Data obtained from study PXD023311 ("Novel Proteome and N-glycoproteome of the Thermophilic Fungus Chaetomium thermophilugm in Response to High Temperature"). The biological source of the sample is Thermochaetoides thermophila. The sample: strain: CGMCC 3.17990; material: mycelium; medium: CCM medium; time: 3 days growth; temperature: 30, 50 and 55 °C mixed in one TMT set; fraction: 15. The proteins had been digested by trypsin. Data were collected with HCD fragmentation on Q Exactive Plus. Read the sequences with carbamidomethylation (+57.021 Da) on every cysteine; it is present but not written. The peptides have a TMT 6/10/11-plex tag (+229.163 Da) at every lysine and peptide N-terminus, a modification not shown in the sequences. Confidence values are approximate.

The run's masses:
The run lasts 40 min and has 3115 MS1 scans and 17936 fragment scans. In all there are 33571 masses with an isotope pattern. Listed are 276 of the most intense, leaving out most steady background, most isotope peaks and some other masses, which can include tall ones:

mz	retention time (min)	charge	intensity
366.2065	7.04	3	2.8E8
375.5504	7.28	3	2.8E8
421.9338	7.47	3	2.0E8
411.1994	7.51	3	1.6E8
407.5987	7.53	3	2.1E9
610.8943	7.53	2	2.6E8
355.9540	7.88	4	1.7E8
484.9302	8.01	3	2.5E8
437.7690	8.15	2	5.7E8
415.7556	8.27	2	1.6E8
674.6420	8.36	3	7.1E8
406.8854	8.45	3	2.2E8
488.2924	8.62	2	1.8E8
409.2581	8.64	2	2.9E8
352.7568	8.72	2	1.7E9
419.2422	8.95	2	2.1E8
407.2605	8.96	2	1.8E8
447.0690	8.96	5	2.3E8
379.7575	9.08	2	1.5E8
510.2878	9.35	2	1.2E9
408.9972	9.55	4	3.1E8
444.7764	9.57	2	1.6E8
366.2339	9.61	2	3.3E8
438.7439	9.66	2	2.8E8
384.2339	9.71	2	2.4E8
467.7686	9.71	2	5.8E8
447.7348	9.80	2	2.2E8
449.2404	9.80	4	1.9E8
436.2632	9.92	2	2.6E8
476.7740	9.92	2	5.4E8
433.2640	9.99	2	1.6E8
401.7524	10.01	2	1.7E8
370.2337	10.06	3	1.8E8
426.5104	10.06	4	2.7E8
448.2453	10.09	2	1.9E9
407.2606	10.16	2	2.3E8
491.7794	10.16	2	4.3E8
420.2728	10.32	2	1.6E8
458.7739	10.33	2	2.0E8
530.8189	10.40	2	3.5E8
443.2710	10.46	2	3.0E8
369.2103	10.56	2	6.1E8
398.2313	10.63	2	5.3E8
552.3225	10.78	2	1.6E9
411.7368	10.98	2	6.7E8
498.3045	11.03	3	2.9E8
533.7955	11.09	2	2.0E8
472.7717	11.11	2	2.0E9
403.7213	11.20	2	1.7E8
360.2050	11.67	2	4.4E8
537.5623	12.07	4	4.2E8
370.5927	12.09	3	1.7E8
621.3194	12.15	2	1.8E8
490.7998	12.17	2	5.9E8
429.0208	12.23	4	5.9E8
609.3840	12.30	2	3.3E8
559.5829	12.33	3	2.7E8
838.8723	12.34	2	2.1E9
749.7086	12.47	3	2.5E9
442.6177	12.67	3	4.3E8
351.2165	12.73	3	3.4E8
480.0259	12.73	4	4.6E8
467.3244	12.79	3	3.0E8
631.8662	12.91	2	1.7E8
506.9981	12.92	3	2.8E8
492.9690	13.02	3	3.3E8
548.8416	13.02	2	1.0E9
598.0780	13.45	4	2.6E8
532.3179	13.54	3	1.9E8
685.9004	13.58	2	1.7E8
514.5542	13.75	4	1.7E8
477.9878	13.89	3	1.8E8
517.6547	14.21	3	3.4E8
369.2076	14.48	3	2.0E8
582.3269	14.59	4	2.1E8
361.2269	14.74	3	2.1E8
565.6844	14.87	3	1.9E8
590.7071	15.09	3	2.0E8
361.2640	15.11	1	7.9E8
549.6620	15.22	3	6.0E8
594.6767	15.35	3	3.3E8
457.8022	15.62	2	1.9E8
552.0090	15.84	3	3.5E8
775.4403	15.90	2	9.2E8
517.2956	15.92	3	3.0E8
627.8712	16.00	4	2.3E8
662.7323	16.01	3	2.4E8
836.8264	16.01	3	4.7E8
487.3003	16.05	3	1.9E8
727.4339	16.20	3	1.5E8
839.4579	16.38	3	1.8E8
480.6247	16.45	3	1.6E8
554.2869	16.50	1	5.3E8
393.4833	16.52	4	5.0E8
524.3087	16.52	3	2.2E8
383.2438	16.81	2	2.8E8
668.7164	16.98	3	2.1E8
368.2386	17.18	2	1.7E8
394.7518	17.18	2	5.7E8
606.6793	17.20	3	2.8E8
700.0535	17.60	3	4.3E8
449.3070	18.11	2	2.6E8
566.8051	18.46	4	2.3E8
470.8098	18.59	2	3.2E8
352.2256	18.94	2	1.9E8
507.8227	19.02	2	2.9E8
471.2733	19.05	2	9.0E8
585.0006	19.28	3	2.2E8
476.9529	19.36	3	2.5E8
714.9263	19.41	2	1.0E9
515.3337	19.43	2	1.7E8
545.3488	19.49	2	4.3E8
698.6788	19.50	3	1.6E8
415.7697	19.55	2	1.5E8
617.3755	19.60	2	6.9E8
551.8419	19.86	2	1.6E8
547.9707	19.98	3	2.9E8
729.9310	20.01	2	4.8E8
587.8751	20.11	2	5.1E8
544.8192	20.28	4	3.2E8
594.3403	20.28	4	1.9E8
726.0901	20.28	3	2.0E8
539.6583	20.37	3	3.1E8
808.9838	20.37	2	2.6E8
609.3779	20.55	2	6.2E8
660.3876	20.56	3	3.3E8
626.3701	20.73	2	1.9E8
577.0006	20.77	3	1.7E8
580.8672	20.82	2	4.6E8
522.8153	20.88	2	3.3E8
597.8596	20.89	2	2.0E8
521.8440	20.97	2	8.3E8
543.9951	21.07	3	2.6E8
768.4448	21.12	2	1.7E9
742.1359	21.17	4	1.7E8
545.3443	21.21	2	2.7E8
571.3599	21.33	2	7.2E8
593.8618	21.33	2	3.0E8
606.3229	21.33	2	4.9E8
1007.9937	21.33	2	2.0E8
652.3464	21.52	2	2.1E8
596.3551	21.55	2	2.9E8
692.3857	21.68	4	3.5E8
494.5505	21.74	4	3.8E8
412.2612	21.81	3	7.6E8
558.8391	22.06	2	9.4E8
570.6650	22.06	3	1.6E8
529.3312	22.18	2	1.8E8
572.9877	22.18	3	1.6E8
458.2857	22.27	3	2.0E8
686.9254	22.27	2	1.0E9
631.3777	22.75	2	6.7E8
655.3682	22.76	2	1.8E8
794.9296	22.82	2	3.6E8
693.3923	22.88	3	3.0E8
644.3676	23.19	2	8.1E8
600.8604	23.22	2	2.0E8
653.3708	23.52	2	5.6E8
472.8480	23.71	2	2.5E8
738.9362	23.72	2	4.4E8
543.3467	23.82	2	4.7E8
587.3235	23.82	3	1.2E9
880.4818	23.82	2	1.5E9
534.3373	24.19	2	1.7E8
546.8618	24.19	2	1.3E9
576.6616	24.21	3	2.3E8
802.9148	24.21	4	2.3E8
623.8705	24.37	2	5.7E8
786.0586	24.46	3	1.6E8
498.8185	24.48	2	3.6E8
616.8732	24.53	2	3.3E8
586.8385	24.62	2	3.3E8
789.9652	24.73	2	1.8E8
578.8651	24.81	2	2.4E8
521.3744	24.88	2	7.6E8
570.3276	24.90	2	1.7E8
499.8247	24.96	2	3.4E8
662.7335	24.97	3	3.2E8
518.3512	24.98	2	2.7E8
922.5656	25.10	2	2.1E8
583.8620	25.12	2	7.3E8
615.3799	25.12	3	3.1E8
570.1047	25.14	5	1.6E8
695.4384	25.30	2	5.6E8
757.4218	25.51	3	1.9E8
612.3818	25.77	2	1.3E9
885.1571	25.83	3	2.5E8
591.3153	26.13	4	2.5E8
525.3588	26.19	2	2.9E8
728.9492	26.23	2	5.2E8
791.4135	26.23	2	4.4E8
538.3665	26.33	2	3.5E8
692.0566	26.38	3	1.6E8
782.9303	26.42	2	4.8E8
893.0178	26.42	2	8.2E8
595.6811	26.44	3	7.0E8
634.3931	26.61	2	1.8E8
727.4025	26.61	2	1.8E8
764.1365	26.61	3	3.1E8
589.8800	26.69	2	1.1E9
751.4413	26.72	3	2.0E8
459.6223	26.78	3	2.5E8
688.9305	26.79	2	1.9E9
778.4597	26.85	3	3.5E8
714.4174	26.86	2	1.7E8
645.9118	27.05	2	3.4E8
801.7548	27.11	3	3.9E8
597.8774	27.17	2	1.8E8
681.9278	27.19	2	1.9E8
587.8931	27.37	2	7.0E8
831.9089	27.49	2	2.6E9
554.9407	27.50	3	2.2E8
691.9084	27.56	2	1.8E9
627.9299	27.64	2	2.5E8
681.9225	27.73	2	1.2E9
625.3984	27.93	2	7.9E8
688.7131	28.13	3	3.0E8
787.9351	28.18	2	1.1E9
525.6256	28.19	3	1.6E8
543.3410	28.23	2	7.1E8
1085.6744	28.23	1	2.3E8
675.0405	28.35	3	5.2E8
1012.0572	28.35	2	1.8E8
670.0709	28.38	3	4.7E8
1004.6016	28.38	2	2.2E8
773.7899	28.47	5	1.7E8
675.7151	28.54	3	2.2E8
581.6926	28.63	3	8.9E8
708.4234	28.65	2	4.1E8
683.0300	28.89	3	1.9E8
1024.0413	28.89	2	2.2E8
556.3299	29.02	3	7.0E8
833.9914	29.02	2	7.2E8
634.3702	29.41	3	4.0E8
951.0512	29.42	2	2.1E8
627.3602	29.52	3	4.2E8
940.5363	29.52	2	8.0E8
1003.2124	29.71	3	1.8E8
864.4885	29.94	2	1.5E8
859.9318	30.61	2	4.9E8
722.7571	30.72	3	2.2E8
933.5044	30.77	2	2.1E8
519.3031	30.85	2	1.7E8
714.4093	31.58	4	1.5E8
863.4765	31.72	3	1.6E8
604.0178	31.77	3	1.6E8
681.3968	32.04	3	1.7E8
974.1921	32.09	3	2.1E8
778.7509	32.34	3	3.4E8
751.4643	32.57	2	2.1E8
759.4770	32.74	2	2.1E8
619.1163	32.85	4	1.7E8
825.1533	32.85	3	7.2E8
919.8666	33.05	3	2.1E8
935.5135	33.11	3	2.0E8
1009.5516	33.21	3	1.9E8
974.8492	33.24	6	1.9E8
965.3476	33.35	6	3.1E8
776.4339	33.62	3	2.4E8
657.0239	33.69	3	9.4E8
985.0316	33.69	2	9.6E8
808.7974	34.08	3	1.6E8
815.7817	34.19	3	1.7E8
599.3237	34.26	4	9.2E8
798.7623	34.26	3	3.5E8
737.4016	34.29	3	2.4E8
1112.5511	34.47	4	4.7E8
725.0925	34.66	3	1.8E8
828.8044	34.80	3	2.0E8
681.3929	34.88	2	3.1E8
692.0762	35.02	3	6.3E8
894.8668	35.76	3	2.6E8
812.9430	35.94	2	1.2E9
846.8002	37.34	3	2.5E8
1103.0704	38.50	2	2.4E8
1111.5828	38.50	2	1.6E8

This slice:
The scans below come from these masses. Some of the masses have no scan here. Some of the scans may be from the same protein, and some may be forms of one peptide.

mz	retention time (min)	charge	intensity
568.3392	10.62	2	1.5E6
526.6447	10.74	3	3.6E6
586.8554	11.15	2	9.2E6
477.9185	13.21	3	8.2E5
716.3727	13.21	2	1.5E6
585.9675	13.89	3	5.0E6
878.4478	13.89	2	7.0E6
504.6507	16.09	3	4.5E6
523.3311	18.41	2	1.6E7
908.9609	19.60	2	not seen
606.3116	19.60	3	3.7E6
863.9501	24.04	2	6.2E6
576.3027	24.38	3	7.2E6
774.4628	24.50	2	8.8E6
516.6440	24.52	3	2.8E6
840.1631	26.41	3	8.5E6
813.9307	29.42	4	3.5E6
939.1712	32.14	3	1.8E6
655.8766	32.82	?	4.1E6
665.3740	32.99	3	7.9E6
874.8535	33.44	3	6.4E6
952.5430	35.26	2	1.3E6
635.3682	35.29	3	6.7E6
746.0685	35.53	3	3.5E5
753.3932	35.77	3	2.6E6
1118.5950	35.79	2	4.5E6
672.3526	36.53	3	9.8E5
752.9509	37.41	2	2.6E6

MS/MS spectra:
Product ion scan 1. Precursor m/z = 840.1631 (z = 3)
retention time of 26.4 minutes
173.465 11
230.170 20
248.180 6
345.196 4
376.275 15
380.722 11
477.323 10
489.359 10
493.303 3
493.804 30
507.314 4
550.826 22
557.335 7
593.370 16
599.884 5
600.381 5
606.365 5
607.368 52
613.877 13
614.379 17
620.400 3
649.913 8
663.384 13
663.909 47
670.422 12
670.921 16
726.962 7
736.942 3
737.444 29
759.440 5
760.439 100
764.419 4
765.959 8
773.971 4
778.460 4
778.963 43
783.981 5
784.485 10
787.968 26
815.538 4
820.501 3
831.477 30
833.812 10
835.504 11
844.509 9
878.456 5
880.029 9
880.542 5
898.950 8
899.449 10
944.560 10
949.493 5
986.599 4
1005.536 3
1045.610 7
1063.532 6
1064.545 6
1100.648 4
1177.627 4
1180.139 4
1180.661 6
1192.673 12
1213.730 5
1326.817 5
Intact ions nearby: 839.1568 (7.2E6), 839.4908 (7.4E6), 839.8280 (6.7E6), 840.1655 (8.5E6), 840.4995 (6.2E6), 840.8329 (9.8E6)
Top candidate: VKGQN(+0.98)NLIFTLAPGETK
Probability: 80%
Runners-up: VKGQ(+0.98)NNLIFTLAPGETK (confidence 15%)
Protein: Allergen Asp f 4 (CTHT_0055620, G0SC22, Chaetomium thermophilum)
Peak labels (first sequence):
* 230.170 = intact tag
* 376.275 = y1
* 380.722 = y5^2
* 477.323 = y2
* 493.804 = b5^2
* 550.826 = b6^2
* 606.365 = y3
* 607.368 = b7^2
* 663.384 = y4
* 663.909 = b8^2
* 737.444 = b9^2
* 760.439 = y5
* 778.963 = b10-18^2
* 787.968 = b10^2
* 831.477 = y6
* 835.504 = b11-18^2
* 844.509 = b11^2
* 880.029 = b12^2
* 944.560 = y7
* 986.599 = b5
* 1045.610 = y8
* 1100.648 = b6
* 1192.673 = y9
* 1213.730 = b7
* 1326.817 = b8

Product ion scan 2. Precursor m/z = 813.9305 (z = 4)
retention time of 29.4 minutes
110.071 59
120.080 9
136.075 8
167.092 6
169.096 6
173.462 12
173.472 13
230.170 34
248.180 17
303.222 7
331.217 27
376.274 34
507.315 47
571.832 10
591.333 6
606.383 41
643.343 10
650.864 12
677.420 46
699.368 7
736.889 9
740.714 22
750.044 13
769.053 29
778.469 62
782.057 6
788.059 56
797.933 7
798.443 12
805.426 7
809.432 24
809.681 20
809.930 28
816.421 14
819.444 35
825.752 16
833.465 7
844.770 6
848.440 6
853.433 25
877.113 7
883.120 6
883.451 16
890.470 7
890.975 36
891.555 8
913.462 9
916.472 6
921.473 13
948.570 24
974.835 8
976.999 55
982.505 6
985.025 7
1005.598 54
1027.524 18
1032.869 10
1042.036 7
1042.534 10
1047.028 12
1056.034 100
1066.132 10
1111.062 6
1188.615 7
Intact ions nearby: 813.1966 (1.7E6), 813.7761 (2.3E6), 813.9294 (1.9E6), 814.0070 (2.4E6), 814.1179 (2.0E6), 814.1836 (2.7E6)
Top candidate: TPYIDYFRPIVADGDTGHGGLTAVMK
Probability: 99%
Protein: Isocitrate lyase (CTHT_0010800, G0S0P9, Chaetomium thermophilum)
Peak labels:
* 110.071 = immonium H
* 120.080 = immonium F
* 136.075 = immonium Y
* 230.170 = intact tag
* 303.222 = a1
* 331.217 = b1
* 376.274 = y1
* 507.315 = y2
* 571.832 = y9^2
* 591.333 = b3
* 606.383 = y3
* 643.343 = b8^2
* 650.864 = y11^2
* 677.420 = y4
* 699.368 = y12-18^2
* 736.889 = y13^2
* 750.044 = b18^3
* 769.053 = b19^3
* 778.469 = y5
* 788.059 = b20^3
* 809.432 = parent-18^4
* 809.681 = parent-17^4
* 809.930 = parent-17^4 M+1
* 819.444 = b5
* 825.752 = b21^3
* 833.465 = b12^2
* 883.120 = b23^3
* 883.451 = b23^3 M+1
* 890.975 = b13^2
* 891.555 = y6
* 948.570 = y7
* 974.835 = y25^3
* 976.999 = b15^2
* 982.505 = b6
* 1005.598 = y8
* 1027.524 = b16^2
* 1047.028 = b17-18^2
* 1056.034 = b17^2

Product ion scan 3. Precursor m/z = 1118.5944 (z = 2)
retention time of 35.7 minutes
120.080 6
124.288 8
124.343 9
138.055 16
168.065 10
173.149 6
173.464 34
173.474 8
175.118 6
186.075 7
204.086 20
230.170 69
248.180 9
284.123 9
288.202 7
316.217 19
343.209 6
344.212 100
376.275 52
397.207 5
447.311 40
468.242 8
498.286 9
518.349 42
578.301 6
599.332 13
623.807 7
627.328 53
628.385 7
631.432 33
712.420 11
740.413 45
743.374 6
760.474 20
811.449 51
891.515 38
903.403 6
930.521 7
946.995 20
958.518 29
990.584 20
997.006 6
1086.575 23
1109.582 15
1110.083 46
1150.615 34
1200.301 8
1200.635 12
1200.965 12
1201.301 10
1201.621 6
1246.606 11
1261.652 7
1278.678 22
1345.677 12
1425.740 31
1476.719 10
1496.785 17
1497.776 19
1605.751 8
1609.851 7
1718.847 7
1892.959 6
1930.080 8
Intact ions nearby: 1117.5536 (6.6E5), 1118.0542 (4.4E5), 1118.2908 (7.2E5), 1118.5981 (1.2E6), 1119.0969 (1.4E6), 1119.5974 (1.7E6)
Top candidate: NPGELAFQCVMELAAK
Probability: 99%
Protein: Hsp90 chaperone protein kinase-targeting subunit (CTHT_0026190, G0S6B8, Chaetomium thermophilum)
Peak labels:
* 120.080 = immonium F
* 230.170 = intact tag
* 284.123 = internal PGE
* 316.217 = a1
* 344.212 = b1
* 376.275 = y1
* 397.207 = internal PGEL
* 447.311 = y2
* 468.242 = internal PGELA
* 498.286 = b3
* 518.349 = y3
* 599.332 = a4
* 627.328 = b4
* 631.432 = y4
* 712.420 = a5
* 740.413 = b5
* 760.474 = y5
* 811.449 = b6
* 891.515 = y6
* 930.521 = a7
* 946.995 = y15^2
* 958.518 = b7
* 990.584 = y7
* 1086.575 = b8
* 1109.582 = parent-18^2
* 1110.083 = parent-17^2
* 1150.615 = y8
* 1246.606 = b9
* 1261.652 = y9-17
* 1278.678 = y9
* 1345.677 = b10
* 1425.740 = y10
* 1476.719 = b11
* 1496.785 = y11
* 1497.776 = y11 M+1
* 1605.751 = b12
* 1609.851 = y12
* 1718.847 = b13

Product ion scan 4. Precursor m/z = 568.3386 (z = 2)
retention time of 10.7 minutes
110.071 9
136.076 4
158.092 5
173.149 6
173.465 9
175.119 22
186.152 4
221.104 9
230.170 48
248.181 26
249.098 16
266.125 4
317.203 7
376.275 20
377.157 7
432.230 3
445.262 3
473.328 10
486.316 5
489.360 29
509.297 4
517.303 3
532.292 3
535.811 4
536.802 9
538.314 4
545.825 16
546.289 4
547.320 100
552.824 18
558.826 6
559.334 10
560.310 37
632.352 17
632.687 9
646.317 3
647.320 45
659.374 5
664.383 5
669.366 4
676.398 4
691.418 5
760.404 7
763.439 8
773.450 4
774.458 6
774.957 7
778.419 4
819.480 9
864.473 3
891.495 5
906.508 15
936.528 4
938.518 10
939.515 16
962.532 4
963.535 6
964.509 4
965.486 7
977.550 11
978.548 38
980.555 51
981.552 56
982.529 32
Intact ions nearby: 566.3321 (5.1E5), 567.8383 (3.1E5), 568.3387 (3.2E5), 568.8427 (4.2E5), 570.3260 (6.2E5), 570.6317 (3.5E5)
Top candidate: SGASDIK
Probability: 98%
Protein: non-specific serine/threonine protein kinase (CTHT_0005670, G0RY73, Chaetomium thermophilum)
Peak labels:
* 230.170 = intact tag
* 317.203 = b1
* 376.275 = y1
* 445.262 = b3
* 489.360 = y2
* 532.292 = b4
* 559.334 = parent-18^2
* 647.320 = b5
* 691.418 = y4
* 760.404 = b6
* 819.480 = y6

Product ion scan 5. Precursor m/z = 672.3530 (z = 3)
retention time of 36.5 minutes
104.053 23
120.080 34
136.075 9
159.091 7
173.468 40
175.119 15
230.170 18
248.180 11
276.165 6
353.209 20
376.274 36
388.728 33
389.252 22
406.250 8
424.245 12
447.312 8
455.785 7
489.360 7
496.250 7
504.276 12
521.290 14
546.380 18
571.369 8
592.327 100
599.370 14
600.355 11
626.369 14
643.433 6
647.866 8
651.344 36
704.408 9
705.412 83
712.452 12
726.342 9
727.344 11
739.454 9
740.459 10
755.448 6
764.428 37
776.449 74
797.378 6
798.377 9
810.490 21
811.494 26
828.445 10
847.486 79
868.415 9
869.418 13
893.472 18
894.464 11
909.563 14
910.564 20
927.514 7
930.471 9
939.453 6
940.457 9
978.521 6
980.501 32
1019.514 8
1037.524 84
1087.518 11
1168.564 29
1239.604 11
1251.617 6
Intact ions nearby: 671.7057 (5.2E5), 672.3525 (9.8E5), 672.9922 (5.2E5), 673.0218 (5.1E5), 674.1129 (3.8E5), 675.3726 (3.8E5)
Top candidate: YGAAIAAMGSEIFDLTR
Probability: 99%
Protein: Uncharacterized protein (CTHT_0043620, G0S8W1, Chaetomium thermophilum)
Peak labels:
* 104.053 = immonium M
* 120.080 = immonium F
* 136.075 = immonium Y
* 175.119 = y1
* 230.170 = intact tag
* 276.165 = y2
* 389.252 = y3
* 504.276 = y4
* 521.290 = b3
* 592.327 = b4
* 651.344 = y5
* 705.412 = b5
* 764.428 = y6
* 776.449 = b6
* 847.486 = b7
* 893.472 = y7
* 978.521 = b8
* 980.501 = y8
* 1019.514 = y9-18
* 1037.524 = y9
* 1168.564 = y10
* 1239.604 = y11
* 1251.617 = b11

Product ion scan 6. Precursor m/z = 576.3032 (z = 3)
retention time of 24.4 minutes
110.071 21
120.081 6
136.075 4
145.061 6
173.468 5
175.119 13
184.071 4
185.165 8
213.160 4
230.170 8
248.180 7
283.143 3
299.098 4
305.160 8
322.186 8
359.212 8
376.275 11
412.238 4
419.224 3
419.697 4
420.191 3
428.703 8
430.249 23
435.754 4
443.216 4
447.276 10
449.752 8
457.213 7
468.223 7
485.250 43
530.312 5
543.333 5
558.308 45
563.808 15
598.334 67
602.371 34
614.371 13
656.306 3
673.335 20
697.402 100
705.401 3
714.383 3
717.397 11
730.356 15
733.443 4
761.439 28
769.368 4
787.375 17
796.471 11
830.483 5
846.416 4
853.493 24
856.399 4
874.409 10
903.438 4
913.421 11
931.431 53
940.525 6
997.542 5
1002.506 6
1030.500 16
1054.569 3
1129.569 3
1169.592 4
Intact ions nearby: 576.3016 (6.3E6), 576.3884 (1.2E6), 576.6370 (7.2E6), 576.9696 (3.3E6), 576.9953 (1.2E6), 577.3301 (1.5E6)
Top candidate: EAQN(+0.98)GGSGVVIYFR
Probability: 99%
Protein: Uncharacterized protein (CTHT_0028760, G0S7T6, Chaetomium thermophilum)
Peak labels:
* 120.081 = immonium F
* 136.075 = immonium Y
* 145.061 = internal GS
* 175.119 = y1
* 185.165 = internal VI-28
* 213.160 = internal VI
* 230.170 = intact tag
* 305.160 = y2-17
* 322.186 = y2
* 359.212 = b1
* 412.238 = b2-18
* 430.249 = b2
* 468.223 = y3-17
* 485.250 = y3
* 530.312 = a3
* 558.308 = b3
* 598.334 = y4
* 656.306 = b4-17
* 673.335 = b4
* 697.402 = y5
* 730.356 = b5
* 769.368 = b6-18
* 787.375 = b6
* 796.471 = y6
* 846.416 = a7
* 853.493 = y7
* 856.399 = b7-18
* 874.409 = b7
* 903.438 = a8
* 913.421 = b8-18
* 931.431 = b8
* 940.525 = y8
* 997.542 = y9
* 1002.506 = a9
* 1030.500 = b9
* 1054.569 = y10
* 1129.569 = b10
* 1169.592 = y11

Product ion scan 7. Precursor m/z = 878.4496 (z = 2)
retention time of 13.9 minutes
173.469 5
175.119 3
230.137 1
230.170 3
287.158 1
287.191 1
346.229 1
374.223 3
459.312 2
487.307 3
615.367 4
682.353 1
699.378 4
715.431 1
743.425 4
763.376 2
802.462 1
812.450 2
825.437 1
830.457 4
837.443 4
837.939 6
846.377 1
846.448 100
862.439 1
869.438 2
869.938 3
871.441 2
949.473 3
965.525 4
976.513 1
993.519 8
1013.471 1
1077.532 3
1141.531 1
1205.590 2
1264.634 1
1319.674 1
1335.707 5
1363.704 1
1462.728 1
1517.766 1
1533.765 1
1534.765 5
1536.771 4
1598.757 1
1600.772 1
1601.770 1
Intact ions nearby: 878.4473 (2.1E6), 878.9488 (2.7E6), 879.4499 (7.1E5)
Top candidate: GSLQQSYPSSVM(+15.99)AR
Probability: 99%
Protein: Isocitrate lyase (CTHT_0010800, G0S0P9, Chaetomium thermophilum)
Peak labels:
* 175.119 = y1
* 230.170 = intact tag
* 287.191 = b1
* 346.229 = a2
* 374.223 = b2
* 459.312 = a3
* 487.307 = b3
* 615.367 = b4
* 699.378 = y7-64
* 715.431 = a5
* 743.425 = b5
* 763.376 = y7
* 802.462 = a6
* 812.450 = b6-18
* 830.457 = b6
* 846.448 = parent-64^2
* 862.439 = y8-64
* 869.438 = parent-18^2
* 869.938 = parent-17^2
* 949.473 = y9-64
* 965.525 = a7
* 993.519 = b7
* 1013.471 = y9
* 1077.532 = y10-64
* 1141.531 = y10
* 1205.590 = y11-64
* 1264.634 = b10
* 1335.707 = a11
* 1363.704 = b11

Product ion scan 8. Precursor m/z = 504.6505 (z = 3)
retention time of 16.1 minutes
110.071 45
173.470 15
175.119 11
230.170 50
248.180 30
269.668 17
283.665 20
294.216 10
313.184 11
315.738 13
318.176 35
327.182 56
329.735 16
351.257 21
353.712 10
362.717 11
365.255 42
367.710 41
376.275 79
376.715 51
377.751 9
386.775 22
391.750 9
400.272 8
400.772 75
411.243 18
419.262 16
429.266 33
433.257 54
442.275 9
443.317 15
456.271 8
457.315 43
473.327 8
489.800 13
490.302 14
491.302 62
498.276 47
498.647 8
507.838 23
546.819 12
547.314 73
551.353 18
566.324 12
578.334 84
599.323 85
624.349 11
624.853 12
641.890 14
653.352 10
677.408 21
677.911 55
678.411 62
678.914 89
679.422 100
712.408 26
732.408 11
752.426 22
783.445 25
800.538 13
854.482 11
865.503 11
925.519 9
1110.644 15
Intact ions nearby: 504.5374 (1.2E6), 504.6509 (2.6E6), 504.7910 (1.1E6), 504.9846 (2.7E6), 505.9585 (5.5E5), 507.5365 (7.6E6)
Top candidate: no confident match

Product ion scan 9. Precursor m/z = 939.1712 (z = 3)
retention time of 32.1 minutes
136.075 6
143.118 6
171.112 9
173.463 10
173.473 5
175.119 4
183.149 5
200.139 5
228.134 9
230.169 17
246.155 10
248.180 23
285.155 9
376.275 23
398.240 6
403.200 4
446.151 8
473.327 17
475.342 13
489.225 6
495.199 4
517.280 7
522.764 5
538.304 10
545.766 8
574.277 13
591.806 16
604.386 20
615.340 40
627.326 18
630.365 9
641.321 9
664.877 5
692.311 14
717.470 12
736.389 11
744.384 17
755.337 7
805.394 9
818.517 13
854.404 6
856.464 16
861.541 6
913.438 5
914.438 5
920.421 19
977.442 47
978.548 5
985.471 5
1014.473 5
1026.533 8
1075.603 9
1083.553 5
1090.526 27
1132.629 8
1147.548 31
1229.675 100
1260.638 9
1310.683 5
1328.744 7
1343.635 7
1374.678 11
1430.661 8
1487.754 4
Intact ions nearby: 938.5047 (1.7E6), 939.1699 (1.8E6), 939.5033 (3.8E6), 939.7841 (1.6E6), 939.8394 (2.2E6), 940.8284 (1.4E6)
Top candidate: GM(+15.99)EELDGIGLNIVPGPCTIEVK
Probability: 99%
Protein: Allergen Asp f 4 (CTHT_0055620, G0SC22, Chaetomium thermophilum)
Peak labels:
* 143.118 = internal GI-28
* 171.112 = internal GI
* 200.139 = internal LN-28
* 228.134 = internal LN
* 230.169 = intact tag
* 285.155 = internal GLN
* 376.275 = y1
* 398.240 = internal IGLN
* 475.342 = y2
* 538.304 = y7^2
* 604.386 = y3
* 615.340 = y9^2
* 664.877 = y10^2
* 692.311 = b4
* 717.470 = y4
* 805.394 = b5
* 818.517 = y5
* 920.421 = b6
* 977.442 = b7
* 978.548 = y6
* 1026.533 = b8-64
* 1075.603 = y7
* 1083.553 = b9-64
* 1090.526 = b8
* 1132.629 = y8
* 1147.548 = b9
* 1229.675 = y9
* 1260.638 = b10
* 1310.683 = b11-64
* 1328.744 = y10
* 1374.678 = b11
* 1487.754 = b12

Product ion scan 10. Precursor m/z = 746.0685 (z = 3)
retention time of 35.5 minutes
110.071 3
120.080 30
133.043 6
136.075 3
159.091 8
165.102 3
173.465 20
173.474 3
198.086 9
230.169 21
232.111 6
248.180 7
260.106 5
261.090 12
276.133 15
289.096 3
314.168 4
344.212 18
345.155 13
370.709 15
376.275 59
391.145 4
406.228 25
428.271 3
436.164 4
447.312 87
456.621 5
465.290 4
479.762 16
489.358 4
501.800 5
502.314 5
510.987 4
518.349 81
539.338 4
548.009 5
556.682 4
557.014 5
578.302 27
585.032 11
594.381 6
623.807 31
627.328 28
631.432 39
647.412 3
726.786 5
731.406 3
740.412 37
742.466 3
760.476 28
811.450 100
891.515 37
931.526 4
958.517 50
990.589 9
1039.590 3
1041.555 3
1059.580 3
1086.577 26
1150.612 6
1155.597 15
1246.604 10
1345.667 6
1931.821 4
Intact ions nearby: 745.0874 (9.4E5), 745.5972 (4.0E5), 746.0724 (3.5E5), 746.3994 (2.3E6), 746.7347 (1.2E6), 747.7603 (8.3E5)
Same neutral mass as scan 3, in a different charge state and at about the same time. Recurring here: scan 3's y1, y2, y3, y4, y5, y6, y7 and y8.
Top candidate: NPGELAFQCVMELAAK
Probability: 99%
Protein: Hsp90 chaperone protein kinase-targeting subunit (CTHT_0026190, G0S6B8, Chaetomium thermophilum)
Peak labels:
* 120.080 = immonium F
* 133.043 = immonium C(cam)
* 230.169 = intact tag
* 232.111 = internal CV-28
* 260.106 = internal CV
* 261.090 = internal ME
* 276.133 = internal FQ
* 289.096 = internal QC
* 314.168 = internal ELA
* 344.212 = b1
* 376.275 = y1
* 391.145 = internal CVM
* 436.164 = internal FQC
* 447.312 = y2
* 518.349 = y3
* 627.328 = b4
* 631.432 = y4
* 740.412 = b5
* 742.466 = y5-18
* 760.476 = y5
* 811.450 = b6
* 891.515 = y6
* 958.517 = b7
* 990.589 = y7
* 1086.577 = b8
* 1150.612 = y8
* 1246.604 = b9
* 1345.667 = b10

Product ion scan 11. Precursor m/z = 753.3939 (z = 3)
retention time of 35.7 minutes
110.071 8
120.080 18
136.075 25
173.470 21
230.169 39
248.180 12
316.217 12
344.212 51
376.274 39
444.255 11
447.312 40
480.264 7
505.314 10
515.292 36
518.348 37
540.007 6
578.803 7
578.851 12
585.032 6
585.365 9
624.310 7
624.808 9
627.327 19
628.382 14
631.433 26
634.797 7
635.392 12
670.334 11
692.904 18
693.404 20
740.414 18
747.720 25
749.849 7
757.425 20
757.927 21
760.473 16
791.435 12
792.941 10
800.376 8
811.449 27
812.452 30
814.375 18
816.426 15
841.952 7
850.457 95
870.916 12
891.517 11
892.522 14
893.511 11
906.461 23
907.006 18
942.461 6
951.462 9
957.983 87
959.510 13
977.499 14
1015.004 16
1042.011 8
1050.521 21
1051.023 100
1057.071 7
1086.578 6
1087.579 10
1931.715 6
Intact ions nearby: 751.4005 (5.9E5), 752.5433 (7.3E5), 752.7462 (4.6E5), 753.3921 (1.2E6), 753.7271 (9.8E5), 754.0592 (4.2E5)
Top candidate: unidentified

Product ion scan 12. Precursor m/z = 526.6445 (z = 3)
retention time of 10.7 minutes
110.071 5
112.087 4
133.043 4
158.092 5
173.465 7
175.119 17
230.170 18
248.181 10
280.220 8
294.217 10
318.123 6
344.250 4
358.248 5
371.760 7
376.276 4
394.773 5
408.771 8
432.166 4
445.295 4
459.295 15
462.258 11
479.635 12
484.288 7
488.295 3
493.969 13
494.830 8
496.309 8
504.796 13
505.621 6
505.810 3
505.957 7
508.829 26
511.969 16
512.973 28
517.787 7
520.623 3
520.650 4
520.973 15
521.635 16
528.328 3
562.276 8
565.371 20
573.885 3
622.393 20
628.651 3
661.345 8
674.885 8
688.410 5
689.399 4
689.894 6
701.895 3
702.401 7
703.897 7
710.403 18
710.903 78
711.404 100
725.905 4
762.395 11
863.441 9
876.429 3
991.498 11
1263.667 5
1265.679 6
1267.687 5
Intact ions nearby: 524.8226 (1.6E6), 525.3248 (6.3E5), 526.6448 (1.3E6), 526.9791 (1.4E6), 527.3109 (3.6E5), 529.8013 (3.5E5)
Top candidate: KQTTVLNCR
Probability: 99%
Protein: Kinesin-like protein (CTHT_0068430, G0SH24, Chaetomium thermophilum)
Peak labels:
* 112.087 = immonium R-17
* 133.043 = immonium C(cam)
* 158.092 = y1-17
* 175.119 = y1
* 230.170 = intact tag
* 294.217 = b1^2
* 318.123 = y2-17
* 358.248 = b2^2
* 408.771 = b3^2
* 432.166 = y3-17
* 459.295 = b4^2
* 508.829 = b5^2
* 520.973 = parent-17^3
* 562.276 = y4
* 565.371 = b6^2
* 622.393 = b7^2
* 661.345 = y5
* 762.395 = y6
* 863.441 = y7
* 991.498 = y8

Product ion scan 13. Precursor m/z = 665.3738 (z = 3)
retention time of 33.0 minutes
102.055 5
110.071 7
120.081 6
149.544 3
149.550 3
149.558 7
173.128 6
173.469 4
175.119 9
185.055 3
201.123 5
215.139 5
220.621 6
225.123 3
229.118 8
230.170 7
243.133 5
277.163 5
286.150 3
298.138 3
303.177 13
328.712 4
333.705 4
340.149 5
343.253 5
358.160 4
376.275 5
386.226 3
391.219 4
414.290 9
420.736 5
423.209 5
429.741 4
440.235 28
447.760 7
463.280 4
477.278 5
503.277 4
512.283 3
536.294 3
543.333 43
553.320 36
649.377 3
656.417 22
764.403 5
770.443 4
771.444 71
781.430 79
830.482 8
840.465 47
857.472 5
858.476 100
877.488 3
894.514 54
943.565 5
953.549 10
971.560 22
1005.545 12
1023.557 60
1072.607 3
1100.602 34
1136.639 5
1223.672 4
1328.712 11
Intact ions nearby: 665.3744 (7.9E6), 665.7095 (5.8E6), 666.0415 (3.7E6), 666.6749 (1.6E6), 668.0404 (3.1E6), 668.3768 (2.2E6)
Top candidate: LAELDSIEIDILHQR
Probability: 99%
Protein: Cutinase transcription factor 1 alpha-like protein (CTHT_0034060, G0S638, Chaetomium thermophilum)
Peak labels:
* 102.055 = immonium E
* 110.071 = immonium H
* 173.128 = internal SI-28
* 175.119 = y1
* 201.123 = internal SI
* 215.139 = internal EL-28
* 220.621 = y3^2
* 225.123 = internal EL-18
* 229.118 = internal LD
* 230.170 = intact tag
* 243.133 = internal EL
* 277.163 = y4^2
* 286.150 = y2-17
* 303.177 = y2
* 333.705 = y5^2
* 340.149 = internal ELD-18
* 343.253 = b1
* 358.160 = internal ELD
* 391.219 = y6^2
* 414.290 = b2
* 423.209 = y3-17
* 440.235 = y3
* 447.760 = y7^2
* 503.277 = y8-18^2
* 512.283 = y8^2
* 536.294 = y4-17
* 543.333 = b3
* 553.320 = y4
* 649.377 = y5-17
* 656.417 = b4
* 764.403 = y6-17
* 771.444 = b5
* 781.430 = y6
* 830.482 = a6
* 840.465 = b6-18
* 858.476 = b6
* 877.488 = y7-17
* 894.514 = y7
* 943.565 = a7
* 953.549 = b7-18
* 971.560 = b7
* 1005.545 = y8-18
* 1023.557 = y8
* 1072.607 = a8
* 1100.602 = b8
* 1136.639 = y9
* 1223.672 = y10
* 1328.712 = b10

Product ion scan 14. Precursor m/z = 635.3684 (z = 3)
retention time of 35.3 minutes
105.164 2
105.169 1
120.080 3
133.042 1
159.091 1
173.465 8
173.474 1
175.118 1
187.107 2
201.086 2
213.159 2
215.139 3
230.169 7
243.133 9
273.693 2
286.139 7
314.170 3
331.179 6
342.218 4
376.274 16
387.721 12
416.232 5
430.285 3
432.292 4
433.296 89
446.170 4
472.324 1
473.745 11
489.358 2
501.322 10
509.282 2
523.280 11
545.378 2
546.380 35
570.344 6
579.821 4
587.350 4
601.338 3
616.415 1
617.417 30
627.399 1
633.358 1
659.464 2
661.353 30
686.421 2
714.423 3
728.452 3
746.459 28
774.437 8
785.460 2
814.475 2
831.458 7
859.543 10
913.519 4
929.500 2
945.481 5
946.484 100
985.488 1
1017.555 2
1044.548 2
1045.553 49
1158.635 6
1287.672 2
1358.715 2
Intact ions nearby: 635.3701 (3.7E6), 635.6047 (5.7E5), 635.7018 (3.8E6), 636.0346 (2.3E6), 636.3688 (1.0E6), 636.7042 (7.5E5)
Top candidate: SLACLGDVIEALGK
Probability: 99%
Protein: Kinesin-like protein (CTHT_0068430, G0SH24, Chaetomium thermophilum)
Peak labels:
* 133.042 = immonium C(cam)
* 201.086 = internal EA
* 213.159 = internal VI
* 215.139 = internal IE-28
* 230.169 = intact tag
* 243.133 = internal IE
* 273.693 = y3^2
* 286.139 = internal LGD
* 314.170 = internal IEA
* 376.274 = y1
* 430.285 = b2
* 433.296 = y2
* 446.170 = internal CLGD
* 501.322 = b3
* 546.380 = y3
* 617.417 = y4
* 633.358 = a4
* 661.353 = b4
* 728.452 = y5-18
* 746.459 = y5
* 774.437 = b5
* 831.458 = b6
* 859.543 = y6
* 946.484 = b7
* 1017.555 = a8
* 1045.553 = b8
* 1158.635 = b9
* 1287.672 = b10
* 1358.715 = b11

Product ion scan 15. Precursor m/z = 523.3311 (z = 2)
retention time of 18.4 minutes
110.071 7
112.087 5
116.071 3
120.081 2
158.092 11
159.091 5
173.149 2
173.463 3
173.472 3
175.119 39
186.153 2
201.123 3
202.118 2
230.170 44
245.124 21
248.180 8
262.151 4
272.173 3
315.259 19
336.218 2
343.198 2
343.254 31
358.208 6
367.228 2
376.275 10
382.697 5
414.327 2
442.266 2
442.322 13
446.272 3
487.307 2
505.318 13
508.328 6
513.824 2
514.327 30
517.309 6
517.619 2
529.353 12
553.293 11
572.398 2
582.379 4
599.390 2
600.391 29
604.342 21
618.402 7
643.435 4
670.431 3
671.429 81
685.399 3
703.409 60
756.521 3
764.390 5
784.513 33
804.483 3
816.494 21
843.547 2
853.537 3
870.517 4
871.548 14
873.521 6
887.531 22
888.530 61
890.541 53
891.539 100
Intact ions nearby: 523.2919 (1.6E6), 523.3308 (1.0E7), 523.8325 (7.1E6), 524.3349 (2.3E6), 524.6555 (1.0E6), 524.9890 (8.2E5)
Top candidate: IVSAALSR
Probability: 99%
Protein: Cell division control protein 73 C-terminal domain-containing protein (CTHT_0033180, G0S5J5, Chaetomium thermophilum)
Peak labels:
* 112.087 = immonium R-17
* 158.092 = y1-17
* 175.119 = y1
* 201.123 = internal LS
* 230.170 = intact tag
* 245.124 = y2-17
* 262.151 = y2
* 315.259 = a1
* 343.198 = internal SAAL
* 343.254 = b1
* 358.208 = y3-17
* 414.327 = a2
* 442.322 = b2
* 446.272 = y4
* 514.327 = parent-18^2
* 517.309 = y5
* 529.353 = b3
* 572.398 = a4
* 582.379 = b4-18
* 600.391 = b4
* 604.342 = y6
* 643.435 = a5
* 671.429 = b5
* 685.399 = y7-18
* 703.409 = y7
* 756.521 = a6
* 784.513 = b6
* 843.547 = a7
* 853.537 = b7-18
* 871.548 = b7

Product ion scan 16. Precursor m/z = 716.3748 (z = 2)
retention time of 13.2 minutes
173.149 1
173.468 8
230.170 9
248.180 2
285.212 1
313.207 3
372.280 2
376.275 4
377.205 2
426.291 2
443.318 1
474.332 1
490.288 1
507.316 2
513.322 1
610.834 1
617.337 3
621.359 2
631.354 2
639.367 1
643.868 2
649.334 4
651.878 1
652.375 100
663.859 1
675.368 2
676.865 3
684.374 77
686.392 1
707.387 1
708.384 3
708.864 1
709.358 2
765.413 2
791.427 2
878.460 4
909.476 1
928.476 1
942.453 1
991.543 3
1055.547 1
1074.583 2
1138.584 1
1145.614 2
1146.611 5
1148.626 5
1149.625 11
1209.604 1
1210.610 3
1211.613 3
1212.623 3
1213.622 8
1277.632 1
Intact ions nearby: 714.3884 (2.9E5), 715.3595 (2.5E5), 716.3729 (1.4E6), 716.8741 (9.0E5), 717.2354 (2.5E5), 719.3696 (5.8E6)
Top candidate: M(+15.99)LSM(+15.99)SNMK
Probability: 90%
Protein: Uncharacterized protein (CTHT_0028760, G0S7T6, Chaetomium thermophilum)
Peak labels:
* 230.170 = intact tag
* 376.275 = y1
* 377.205 = b1
* 426.291 = b2-64
* 490.288 = b2
* 507.316 = y2
* 513.322 = b3-64
* 621.359 = y3
* 684.374 = parent-64^2
* 708.384 = y4
* 791.427 = y5-64
* 878.460 = y6-64
* 942.453 = y6
* 991.543 = y7-64
* 1055.547 = y7

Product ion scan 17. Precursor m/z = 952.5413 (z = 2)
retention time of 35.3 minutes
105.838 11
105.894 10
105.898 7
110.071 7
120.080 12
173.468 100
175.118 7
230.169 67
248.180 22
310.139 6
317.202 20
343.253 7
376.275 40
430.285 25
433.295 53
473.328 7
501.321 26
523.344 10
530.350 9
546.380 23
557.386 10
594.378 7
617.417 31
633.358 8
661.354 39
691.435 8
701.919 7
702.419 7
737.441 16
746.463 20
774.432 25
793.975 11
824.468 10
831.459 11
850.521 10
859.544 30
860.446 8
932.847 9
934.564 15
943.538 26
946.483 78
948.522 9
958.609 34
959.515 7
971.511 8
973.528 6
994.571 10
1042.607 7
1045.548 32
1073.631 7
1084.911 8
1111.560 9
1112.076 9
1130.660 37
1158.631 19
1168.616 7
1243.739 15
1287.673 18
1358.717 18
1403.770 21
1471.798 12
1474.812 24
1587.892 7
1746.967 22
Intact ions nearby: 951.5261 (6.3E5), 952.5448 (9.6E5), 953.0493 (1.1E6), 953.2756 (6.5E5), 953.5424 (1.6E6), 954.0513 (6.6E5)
The same neutral mass as scan 14, at another charge and at about the same time. The peaks in common include that scan's b10, b11, y1, y2, y3, y4, y5 and y6.
Top candidate: SLACLGDVIEALGK
Probability: 90%
Protein: Kinesin-like protein (CTHT_0068430, G0SH24, Chaetomium thermophilum)
Peak labels:
* 230.169 = intact tag
* 317.202 = b1
* 376.275 = y1
* 430.285 = b2
* 433.295 = y2
* 473.328 = a3
* 501.321 = b3
* 546.380 = y3
* 617.417 = y4
* 633.358 = a4
* 661.354 = b4
* 746.463 = y5
* 774.432 = b5
* 831.459 = b6
* 859.544 = y6
* 943.538 = parent-18^2
* 946.483 = b7
* 958.609 = y7
* 1045.548 = b8
* 1073.631 = y8
* 1130.660 = y9
* 1158.631 = b9
* 1243.739 = y10
* 1287.673 = b10
* 1358.717 = b11
* 1403.770 = y11
* 1471.798 = b12
* 1474.812 = y12
* 1587.892 = y13

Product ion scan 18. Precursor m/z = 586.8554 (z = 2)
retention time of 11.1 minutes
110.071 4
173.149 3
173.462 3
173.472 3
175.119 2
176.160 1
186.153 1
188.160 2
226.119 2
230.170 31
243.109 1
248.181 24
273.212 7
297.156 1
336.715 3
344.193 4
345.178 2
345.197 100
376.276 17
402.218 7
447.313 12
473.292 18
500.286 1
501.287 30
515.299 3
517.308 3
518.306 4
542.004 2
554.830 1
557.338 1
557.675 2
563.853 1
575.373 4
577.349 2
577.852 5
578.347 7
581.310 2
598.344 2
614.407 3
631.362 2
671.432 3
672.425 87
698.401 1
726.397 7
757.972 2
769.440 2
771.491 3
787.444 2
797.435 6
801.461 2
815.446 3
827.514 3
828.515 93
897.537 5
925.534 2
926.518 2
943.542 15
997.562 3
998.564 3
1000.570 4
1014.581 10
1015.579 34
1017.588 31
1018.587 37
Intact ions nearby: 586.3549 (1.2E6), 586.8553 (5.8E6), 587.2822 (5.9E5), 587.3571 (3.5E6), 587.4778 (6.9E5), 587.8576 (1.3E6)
Top candidate: N(+0.98)GVPQAK
Probability: 99%
Protein: Isocitrate lyase (CTHT_0010800, G0S0P9, Chaetomium thermophilum)
Peak labels:
* 226.119 = internal PQ
* 230.170 = intact tag
* 297.156 = internal PQA
* 336.715 = y4^2
* 345.197 = b1
* 376.276 = y1
* 402.218 = b2
* 447.313 = y2
* 473.292 = a3
* 501.287 = b3
* 575.373 = y3
* 577.852 = parent-18^2
* 578.347 = parent-17^2
* 581.310 = b4-17
* 598.344 = b4
* 672.425 = y4
* 698.401 = a5
* 726.397 = b5
* 769.440 = a6
* 771.491 = y5
* 797.435 = b6
* 828.515 = y6

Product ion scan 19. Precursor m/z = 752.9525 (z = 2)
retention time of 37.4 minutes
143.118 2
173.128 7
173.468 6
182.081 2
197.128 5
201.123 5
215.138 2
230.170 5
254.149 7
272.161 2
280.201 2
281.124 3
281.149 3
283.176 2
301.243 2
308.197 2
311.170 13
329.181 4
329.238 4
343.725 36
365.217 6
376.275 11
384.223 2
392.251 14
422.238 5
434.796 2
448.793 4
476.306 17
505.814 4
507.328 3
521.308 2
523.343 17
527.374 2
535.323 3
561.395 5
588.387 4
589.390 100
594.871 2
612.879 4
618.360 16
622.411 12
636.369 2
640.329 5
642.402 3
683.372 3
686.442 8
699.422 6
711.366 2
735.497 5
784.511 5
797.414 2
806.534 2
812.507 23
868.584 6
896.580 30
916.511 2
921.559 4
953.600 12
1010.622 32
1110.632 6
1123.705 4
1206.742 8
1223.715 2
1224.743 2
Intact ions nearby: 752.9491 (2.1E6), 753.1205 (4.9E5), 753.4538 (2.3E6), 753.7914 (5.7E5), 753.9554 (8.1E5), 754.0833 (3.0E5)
Top candidate: VFLPPIGGLTVY
Probability: 99%
Protein: Uncharacterized protein (CTHT_0028760, G0S7T6, Chaetomium thermophilum)
Peak labels:
* 173.128 = internal TV-28
* 182.081 = y1
* 197.128 = internal LT-18
* 201.123 = internal TV
* 215.138 = internal LT
* 230.170 = intact tag
* 254.149 = internal GLT-18
* 272.161 = internal GLT
* 281.149 = y2
* 301.243 = a1
* 308.197 = internal LPP
* 329.181 = internal GGLT
* 329.238 = b1
* 365.217 = internal PPIG
* 422.238 = internal PPIGG
* 476.306 = b2
* 535.323 = internal PPIGGL
* 561.395 = a3
* 589.390 = b3
* 686.442 = b4
* 868.584 = a6
* 896.580 = b6
* 916.511 = y9
* 953.600 = b7
* 1010.622 = b8
* 1123.705 = b9
* 1206.742 = b10-18
* 1224.743 = b10

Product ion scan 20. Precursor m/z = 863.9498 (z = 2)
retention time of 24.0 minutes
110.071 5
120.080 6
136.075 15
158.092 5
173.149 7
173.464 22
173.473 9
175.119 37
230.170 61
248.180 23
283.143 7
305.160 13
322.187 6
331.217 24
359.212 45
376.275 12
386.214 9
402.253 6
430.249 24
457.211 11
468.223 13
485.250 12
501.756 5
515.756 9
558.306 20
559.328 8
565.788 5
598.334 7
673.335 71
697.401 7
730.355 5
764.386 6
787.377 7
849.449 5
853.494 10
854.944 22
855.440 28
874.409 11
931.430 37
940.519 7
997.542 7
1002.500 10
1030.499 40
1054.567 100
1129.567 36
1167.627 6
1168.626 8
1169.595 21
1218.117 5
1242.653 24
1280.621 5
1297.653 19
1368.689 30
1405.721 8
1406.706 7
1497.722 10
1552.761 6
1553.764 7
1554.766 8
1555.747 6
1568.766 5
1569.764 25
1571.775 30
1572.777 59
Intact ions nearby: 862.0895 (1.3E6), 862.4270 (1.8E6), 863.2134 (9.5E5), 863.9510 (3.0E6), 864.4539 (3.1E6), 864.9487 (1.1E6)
Same neutral mass as scan 6, at another charge and at about the same time. Shared peaks include that scan's y3, y4, y5, y7, y8, y9, y10 and y11.
Top candidate: EAQN(+0.98)GGSGVVIYFR
Probability: 99%
Protein: Uncharacterized protein (CTHT_0028760, G0S7T6, Chaetomium thermophilum)
Peak labels:
* 120.080 = immonium F
* 136.075 = immonium Y
* 158.092 = y1-17
* 175.119 = y1
* 230.170 = intact tag
* 305.160 = y2-17
* 322.187 = y2
* 331.217 = a1
* 359.212 = b1
* 402.253 = a2
* 430.249 = b2
* 468.223 = y3-17
* 485.250 = y3
* 558.306 = b3
* 598.334 = y4
* 673.335 = b4
* 697.401 = y5
* 730.355 = b5
* 787.377 = b6
* 853.494 = y7
* 854.944 = parent-18^2
* 855.440 = parent-17^2
* 874.409 = b7
* 931.430 = b8
* 940.519 = y8
* 997.542 = y9
* 1002.500 = a9
* 1030.499 = b9
* 1054.567 = y10
* 1129.567 = b10
* 1169.595 = y11
* 1242.653 = b11
* 1280.621 = y12-17
* 1297.653 = y12
* 1368.689 = y13
* 1405.721 = b12

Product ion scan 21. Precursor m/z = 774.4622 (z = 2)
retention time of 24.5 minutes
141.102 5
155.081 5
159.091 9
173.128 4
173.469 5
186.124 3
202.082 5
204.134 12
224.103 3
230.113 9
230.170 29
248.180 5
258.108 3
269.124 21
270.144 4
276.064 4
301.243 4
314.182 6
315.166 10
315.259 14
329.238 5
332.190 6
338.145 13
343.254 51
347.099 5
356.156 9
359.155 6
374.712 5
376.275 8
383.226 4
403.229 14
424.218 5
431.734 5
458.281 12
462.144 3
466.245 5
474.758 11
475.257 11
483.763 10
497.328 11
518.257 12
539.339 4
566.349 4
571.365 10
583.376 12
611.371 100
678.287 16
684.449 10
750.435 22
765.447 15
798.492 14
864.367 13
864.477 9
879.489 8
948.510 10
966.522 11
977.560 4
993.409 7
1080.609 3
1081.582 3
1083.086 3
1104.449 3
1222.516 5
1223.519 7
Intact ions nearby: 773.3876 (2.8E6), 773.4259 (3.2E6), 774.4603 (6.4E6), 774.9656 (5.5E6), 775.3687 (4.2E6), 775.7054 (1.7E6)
Top candidate: VELLNPNYK
Probability: 99%
Protein: Hsp90 chaperone protein kinase-targeting subunit (CTHT_0026190, G0S6B8, Chaetomium thermophilum)
Peak labels:
* 230.170 = intact tag
* 301.243 = a1
* 329.238 = b1
* 376.275 = y1
* 458.281 = b2
* 539.339 = y2
* 571.365 = b3
* 684.449 = b4
* 750.435 = y4
* 798.492 = b5
* 864.477 = y5
* 977.560 = y6

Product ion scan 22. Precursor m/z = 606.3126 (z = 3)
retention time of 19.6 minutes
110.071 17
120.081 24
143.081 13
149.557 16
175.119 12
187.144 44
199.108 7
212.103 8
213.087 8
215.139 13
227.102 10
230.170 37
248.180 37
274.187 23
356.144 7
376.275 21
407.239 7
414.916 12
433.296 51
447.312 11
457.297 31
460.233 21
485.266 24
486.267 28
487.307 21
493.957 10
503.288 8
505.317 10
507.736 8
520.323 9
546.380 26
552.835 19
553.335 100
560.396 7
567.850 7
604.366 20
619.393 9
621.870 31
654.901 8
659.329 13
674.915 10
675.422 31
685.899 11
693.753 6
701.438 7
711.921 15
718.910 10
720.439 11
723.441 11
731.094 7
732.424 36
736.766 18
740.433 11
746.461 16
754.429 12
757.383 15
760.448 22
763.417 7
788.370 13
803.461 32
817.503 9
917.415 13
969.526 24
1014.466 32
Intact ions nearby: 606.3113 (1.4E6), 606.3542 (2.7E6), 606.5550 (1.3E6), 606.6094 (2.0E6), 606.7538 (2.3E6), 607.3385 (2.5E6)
Top candidate: VQFQAPEEAQPMGR
Probability: 99%
Protein: B30.2/SPRY domain-containing protein (CTHT_0038150, G0S8A7, Chaetomium thermophilum)
Peak labels:
* 120.081 = immonium F
* 175.119 = y1
* 230.170 = intact tag
* 356.144 = internal PEE
* 457.297 = b2
* 460.233 = y4
* 507.736 = y9^2
* 604.366 = b3
* 659.329 = y6
* 732.424 = b4
* 788.370 = y7
* 803.461 = b5
* 917.415 = y8
* 1014.466 = y9

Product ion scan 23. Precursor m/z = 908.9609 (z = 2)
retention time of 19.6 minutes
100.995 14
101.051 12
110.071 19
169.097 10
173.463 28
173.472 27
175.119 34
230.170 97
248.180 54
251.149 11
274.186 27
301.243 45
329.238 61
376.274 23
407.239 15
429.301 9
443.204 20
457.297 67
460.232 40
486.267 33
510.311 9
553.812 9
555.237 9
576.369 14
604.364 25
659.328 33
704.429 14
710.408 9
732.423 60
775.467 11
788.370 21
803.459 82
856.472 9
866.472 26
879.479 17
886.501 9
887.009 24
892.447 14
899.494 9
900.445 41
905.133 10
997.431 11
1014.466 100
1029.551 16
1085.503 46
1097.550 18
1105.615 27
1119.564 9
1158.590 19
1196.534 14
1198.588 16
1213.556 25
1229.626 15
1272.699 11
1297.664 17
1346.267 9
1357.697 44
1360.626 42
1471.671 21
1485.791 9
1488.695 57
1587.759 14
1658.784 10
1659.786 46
Same neutral mass as scan 22, in a different charge state and at about the same time. Shared peaks include scan 22's b3, b4, b5, y1, y4, y6, y7 and y9.
Top candidate: VQFQAPEEAQPMGR
Probability: 99%
Protein: B30.2/SPRY domain-containing protein (CTHT_0038150, G0S8A7, Chaetomium thermophilum)
Peak labels:
* 169.097 = internal AP
* 175.119 = y1
* 230.170 = intact tag
* 301.243 = a1
* 329.238 = b1
* 429.301 = a2
* 443.204 = y4-17
* 457.297 = b2
* 460.232 = y4
* 555.237 = internal PEEAQ
* 576.369 = a3
* 604.364 = b3
* 659.328 = y6
* 704.429 = a4
* 732.423 = b4
* 775.467 = a5
* 788.370 = y7
* 803.459 = b5
* 900.445 = parent-17^2
* 997.431 = y9-17
* 1014.466 = y9
* 1029.551 = b7
* 1085.503 = y10
* 1158.590 = b8
* 1196.534 = y11-17
* 1213.556 = y11
* 1229.626 = b9
* 1357.697 = b10
* 1360.626 = y12
* 1471.671 = y13-17
* 1488.695 = y13

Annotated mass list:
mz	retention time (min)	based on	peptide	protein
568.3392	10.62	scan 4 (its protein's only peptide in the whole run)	SGASDIK	non-specific serine/threonine protein kinase (G0RY73) (rests on one peptide)
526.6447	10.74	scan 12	KQTTVLNCR	Kinesin-like protein (G0SH24)
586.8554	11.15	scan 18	N(+0.98)GVPQAK	Isocitrate lyase (G0S0P9)
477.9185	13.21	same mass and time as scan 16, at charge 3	M(+15.99)LSM(+15.99)SNMK	Uncharacterized protein (G0S7T6)
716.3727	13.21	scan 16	M(+15.99)LSM(+15.99)SNMK	Uncharacterized protein (G0S7T6)
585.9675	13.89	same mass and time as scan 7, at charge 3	GSLQQSYPSSVM(+15.99)AR	Isocitrate lyase (G0S0P9)
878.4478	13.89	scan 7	GSLQQSYPSSVM(+15.99)AR	Isocitrate lyase (G0S0P9)
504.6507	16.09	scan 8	unassigned	-
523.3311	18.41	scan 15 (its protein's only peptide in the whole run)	IVSAALSR	Cell division control protein 73 C-terminal domain-containing protein (G0S5J5) (rests on one peptide)
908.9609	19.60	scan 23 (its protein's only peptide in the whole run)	VQFQAPEEAQPMGR	B30.2/SPRY domain-containing protein (G0S8A7) (rests on one peptide)
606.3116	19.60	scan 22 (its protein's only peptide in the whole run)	VQFQAPEEAQPMGR	B30.2/SPRY domain-containing protein (G0S8A7) (rests on one peptide)
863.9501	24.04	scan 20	EAQN(+0.98)GGSGVVIYFR	Uncharacterized protein (G0S7T6)
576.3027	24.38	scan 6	EAQN(+0.98)GGSGVVIYFR	Uncharacterized protein (G0S7T6)
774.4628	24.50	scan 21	VELLNPNYK	Hsp90 chaperone protein kinase-targeting subunit (G0S6B8)
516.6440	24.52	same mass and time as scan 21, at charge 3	VELLNPNYK	Hsp90 chaperone protein kinase-targeting subunit (G0S6B8)
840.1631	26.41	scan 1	VKGQN(+0.98)NLIFTLAPGETK (site uncertain)	Allergen Asp f 4 (G0SC22)
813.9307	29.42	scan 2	TPYIDYFRPIVADGDTGHGGLTAVMK	Isocitrate lyase (G0S0P9)
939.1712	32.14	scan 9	GM(+15.99)EELDGIGLNIVPGPCTIEVK	Allergen Asp f 4 (G0SC22)
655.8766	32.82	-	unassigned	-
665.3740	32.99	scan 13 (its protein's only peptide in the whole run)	LAELDSIEIDILHQR	Cutinase transcription factor 1 alpha-like protein (G0S638) (rests on one peptide)
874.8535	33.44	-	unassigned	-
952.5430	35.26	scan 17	SLACLGDVIEALGK	Kinesin-like protein (G0SH24)
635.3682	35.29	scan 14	SLACLGDVIEALGK	Kinesin-like protein (G0SH24)
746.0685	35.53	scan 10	NPGELAFQCVMELAAK	Hsp90 chaperone protein kinase-targeting subunit (G0S6B8)
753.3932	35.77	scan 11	unassigned	-
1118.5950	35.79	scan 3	NPGELAFQCVMELAAK	Hsp90 chaperone protein kinase-targeting subunit (G0S6B8)
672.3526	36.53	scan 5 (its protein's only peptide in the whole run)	YGAAIAAMGSEIFDLTR	Uncharacterized protein (G0S8W1) (rests on one peptide)
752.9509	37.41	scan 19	VFLPPIGGLTVY	Uncharacterized protein (G0S7T6)

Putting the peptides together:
- Scans 1 and 9: 2 peptides of Allergen Asp f 4 (CTHT_0055620, G0SC22, Chaetomium thermophilum). These scans cover residues 167-183 and 271-292 of its 297 residues.
- Scans 2, 7 and 18: 3 peptides of Isocitrate lyase (CTHT_0010800, G0S0P9, Chaetomium thermophilum). These scans cover residues 70-83, 182-207 and 345-351 of its 566 residues.
- Scans 3, 10 and 21: 2 peptides of Hsp90 chaperone protein kinase-targeting subunit (CTHT_0026190, G0S6B8, Chaetomium thermophilum). These scans cover residues 84-99 and 222-230 of its 503 residues.
- Scans 6, 16, 19 and 20: 3 peptides of Uncharacterized protein (CTHT_0028760, G0S7T6, Chaetomium thermophilum). These scans cover residues 307-318, 368-381 and 433-440 of its 500 residues.
- Scans 12, 14 and 17: 2 peptides of Kinesin-like protein (CTHT_0068430, G0SH24, Chaetomium thermophilum). These scans cover residues 791-799 and 887-900 of its 974 residues.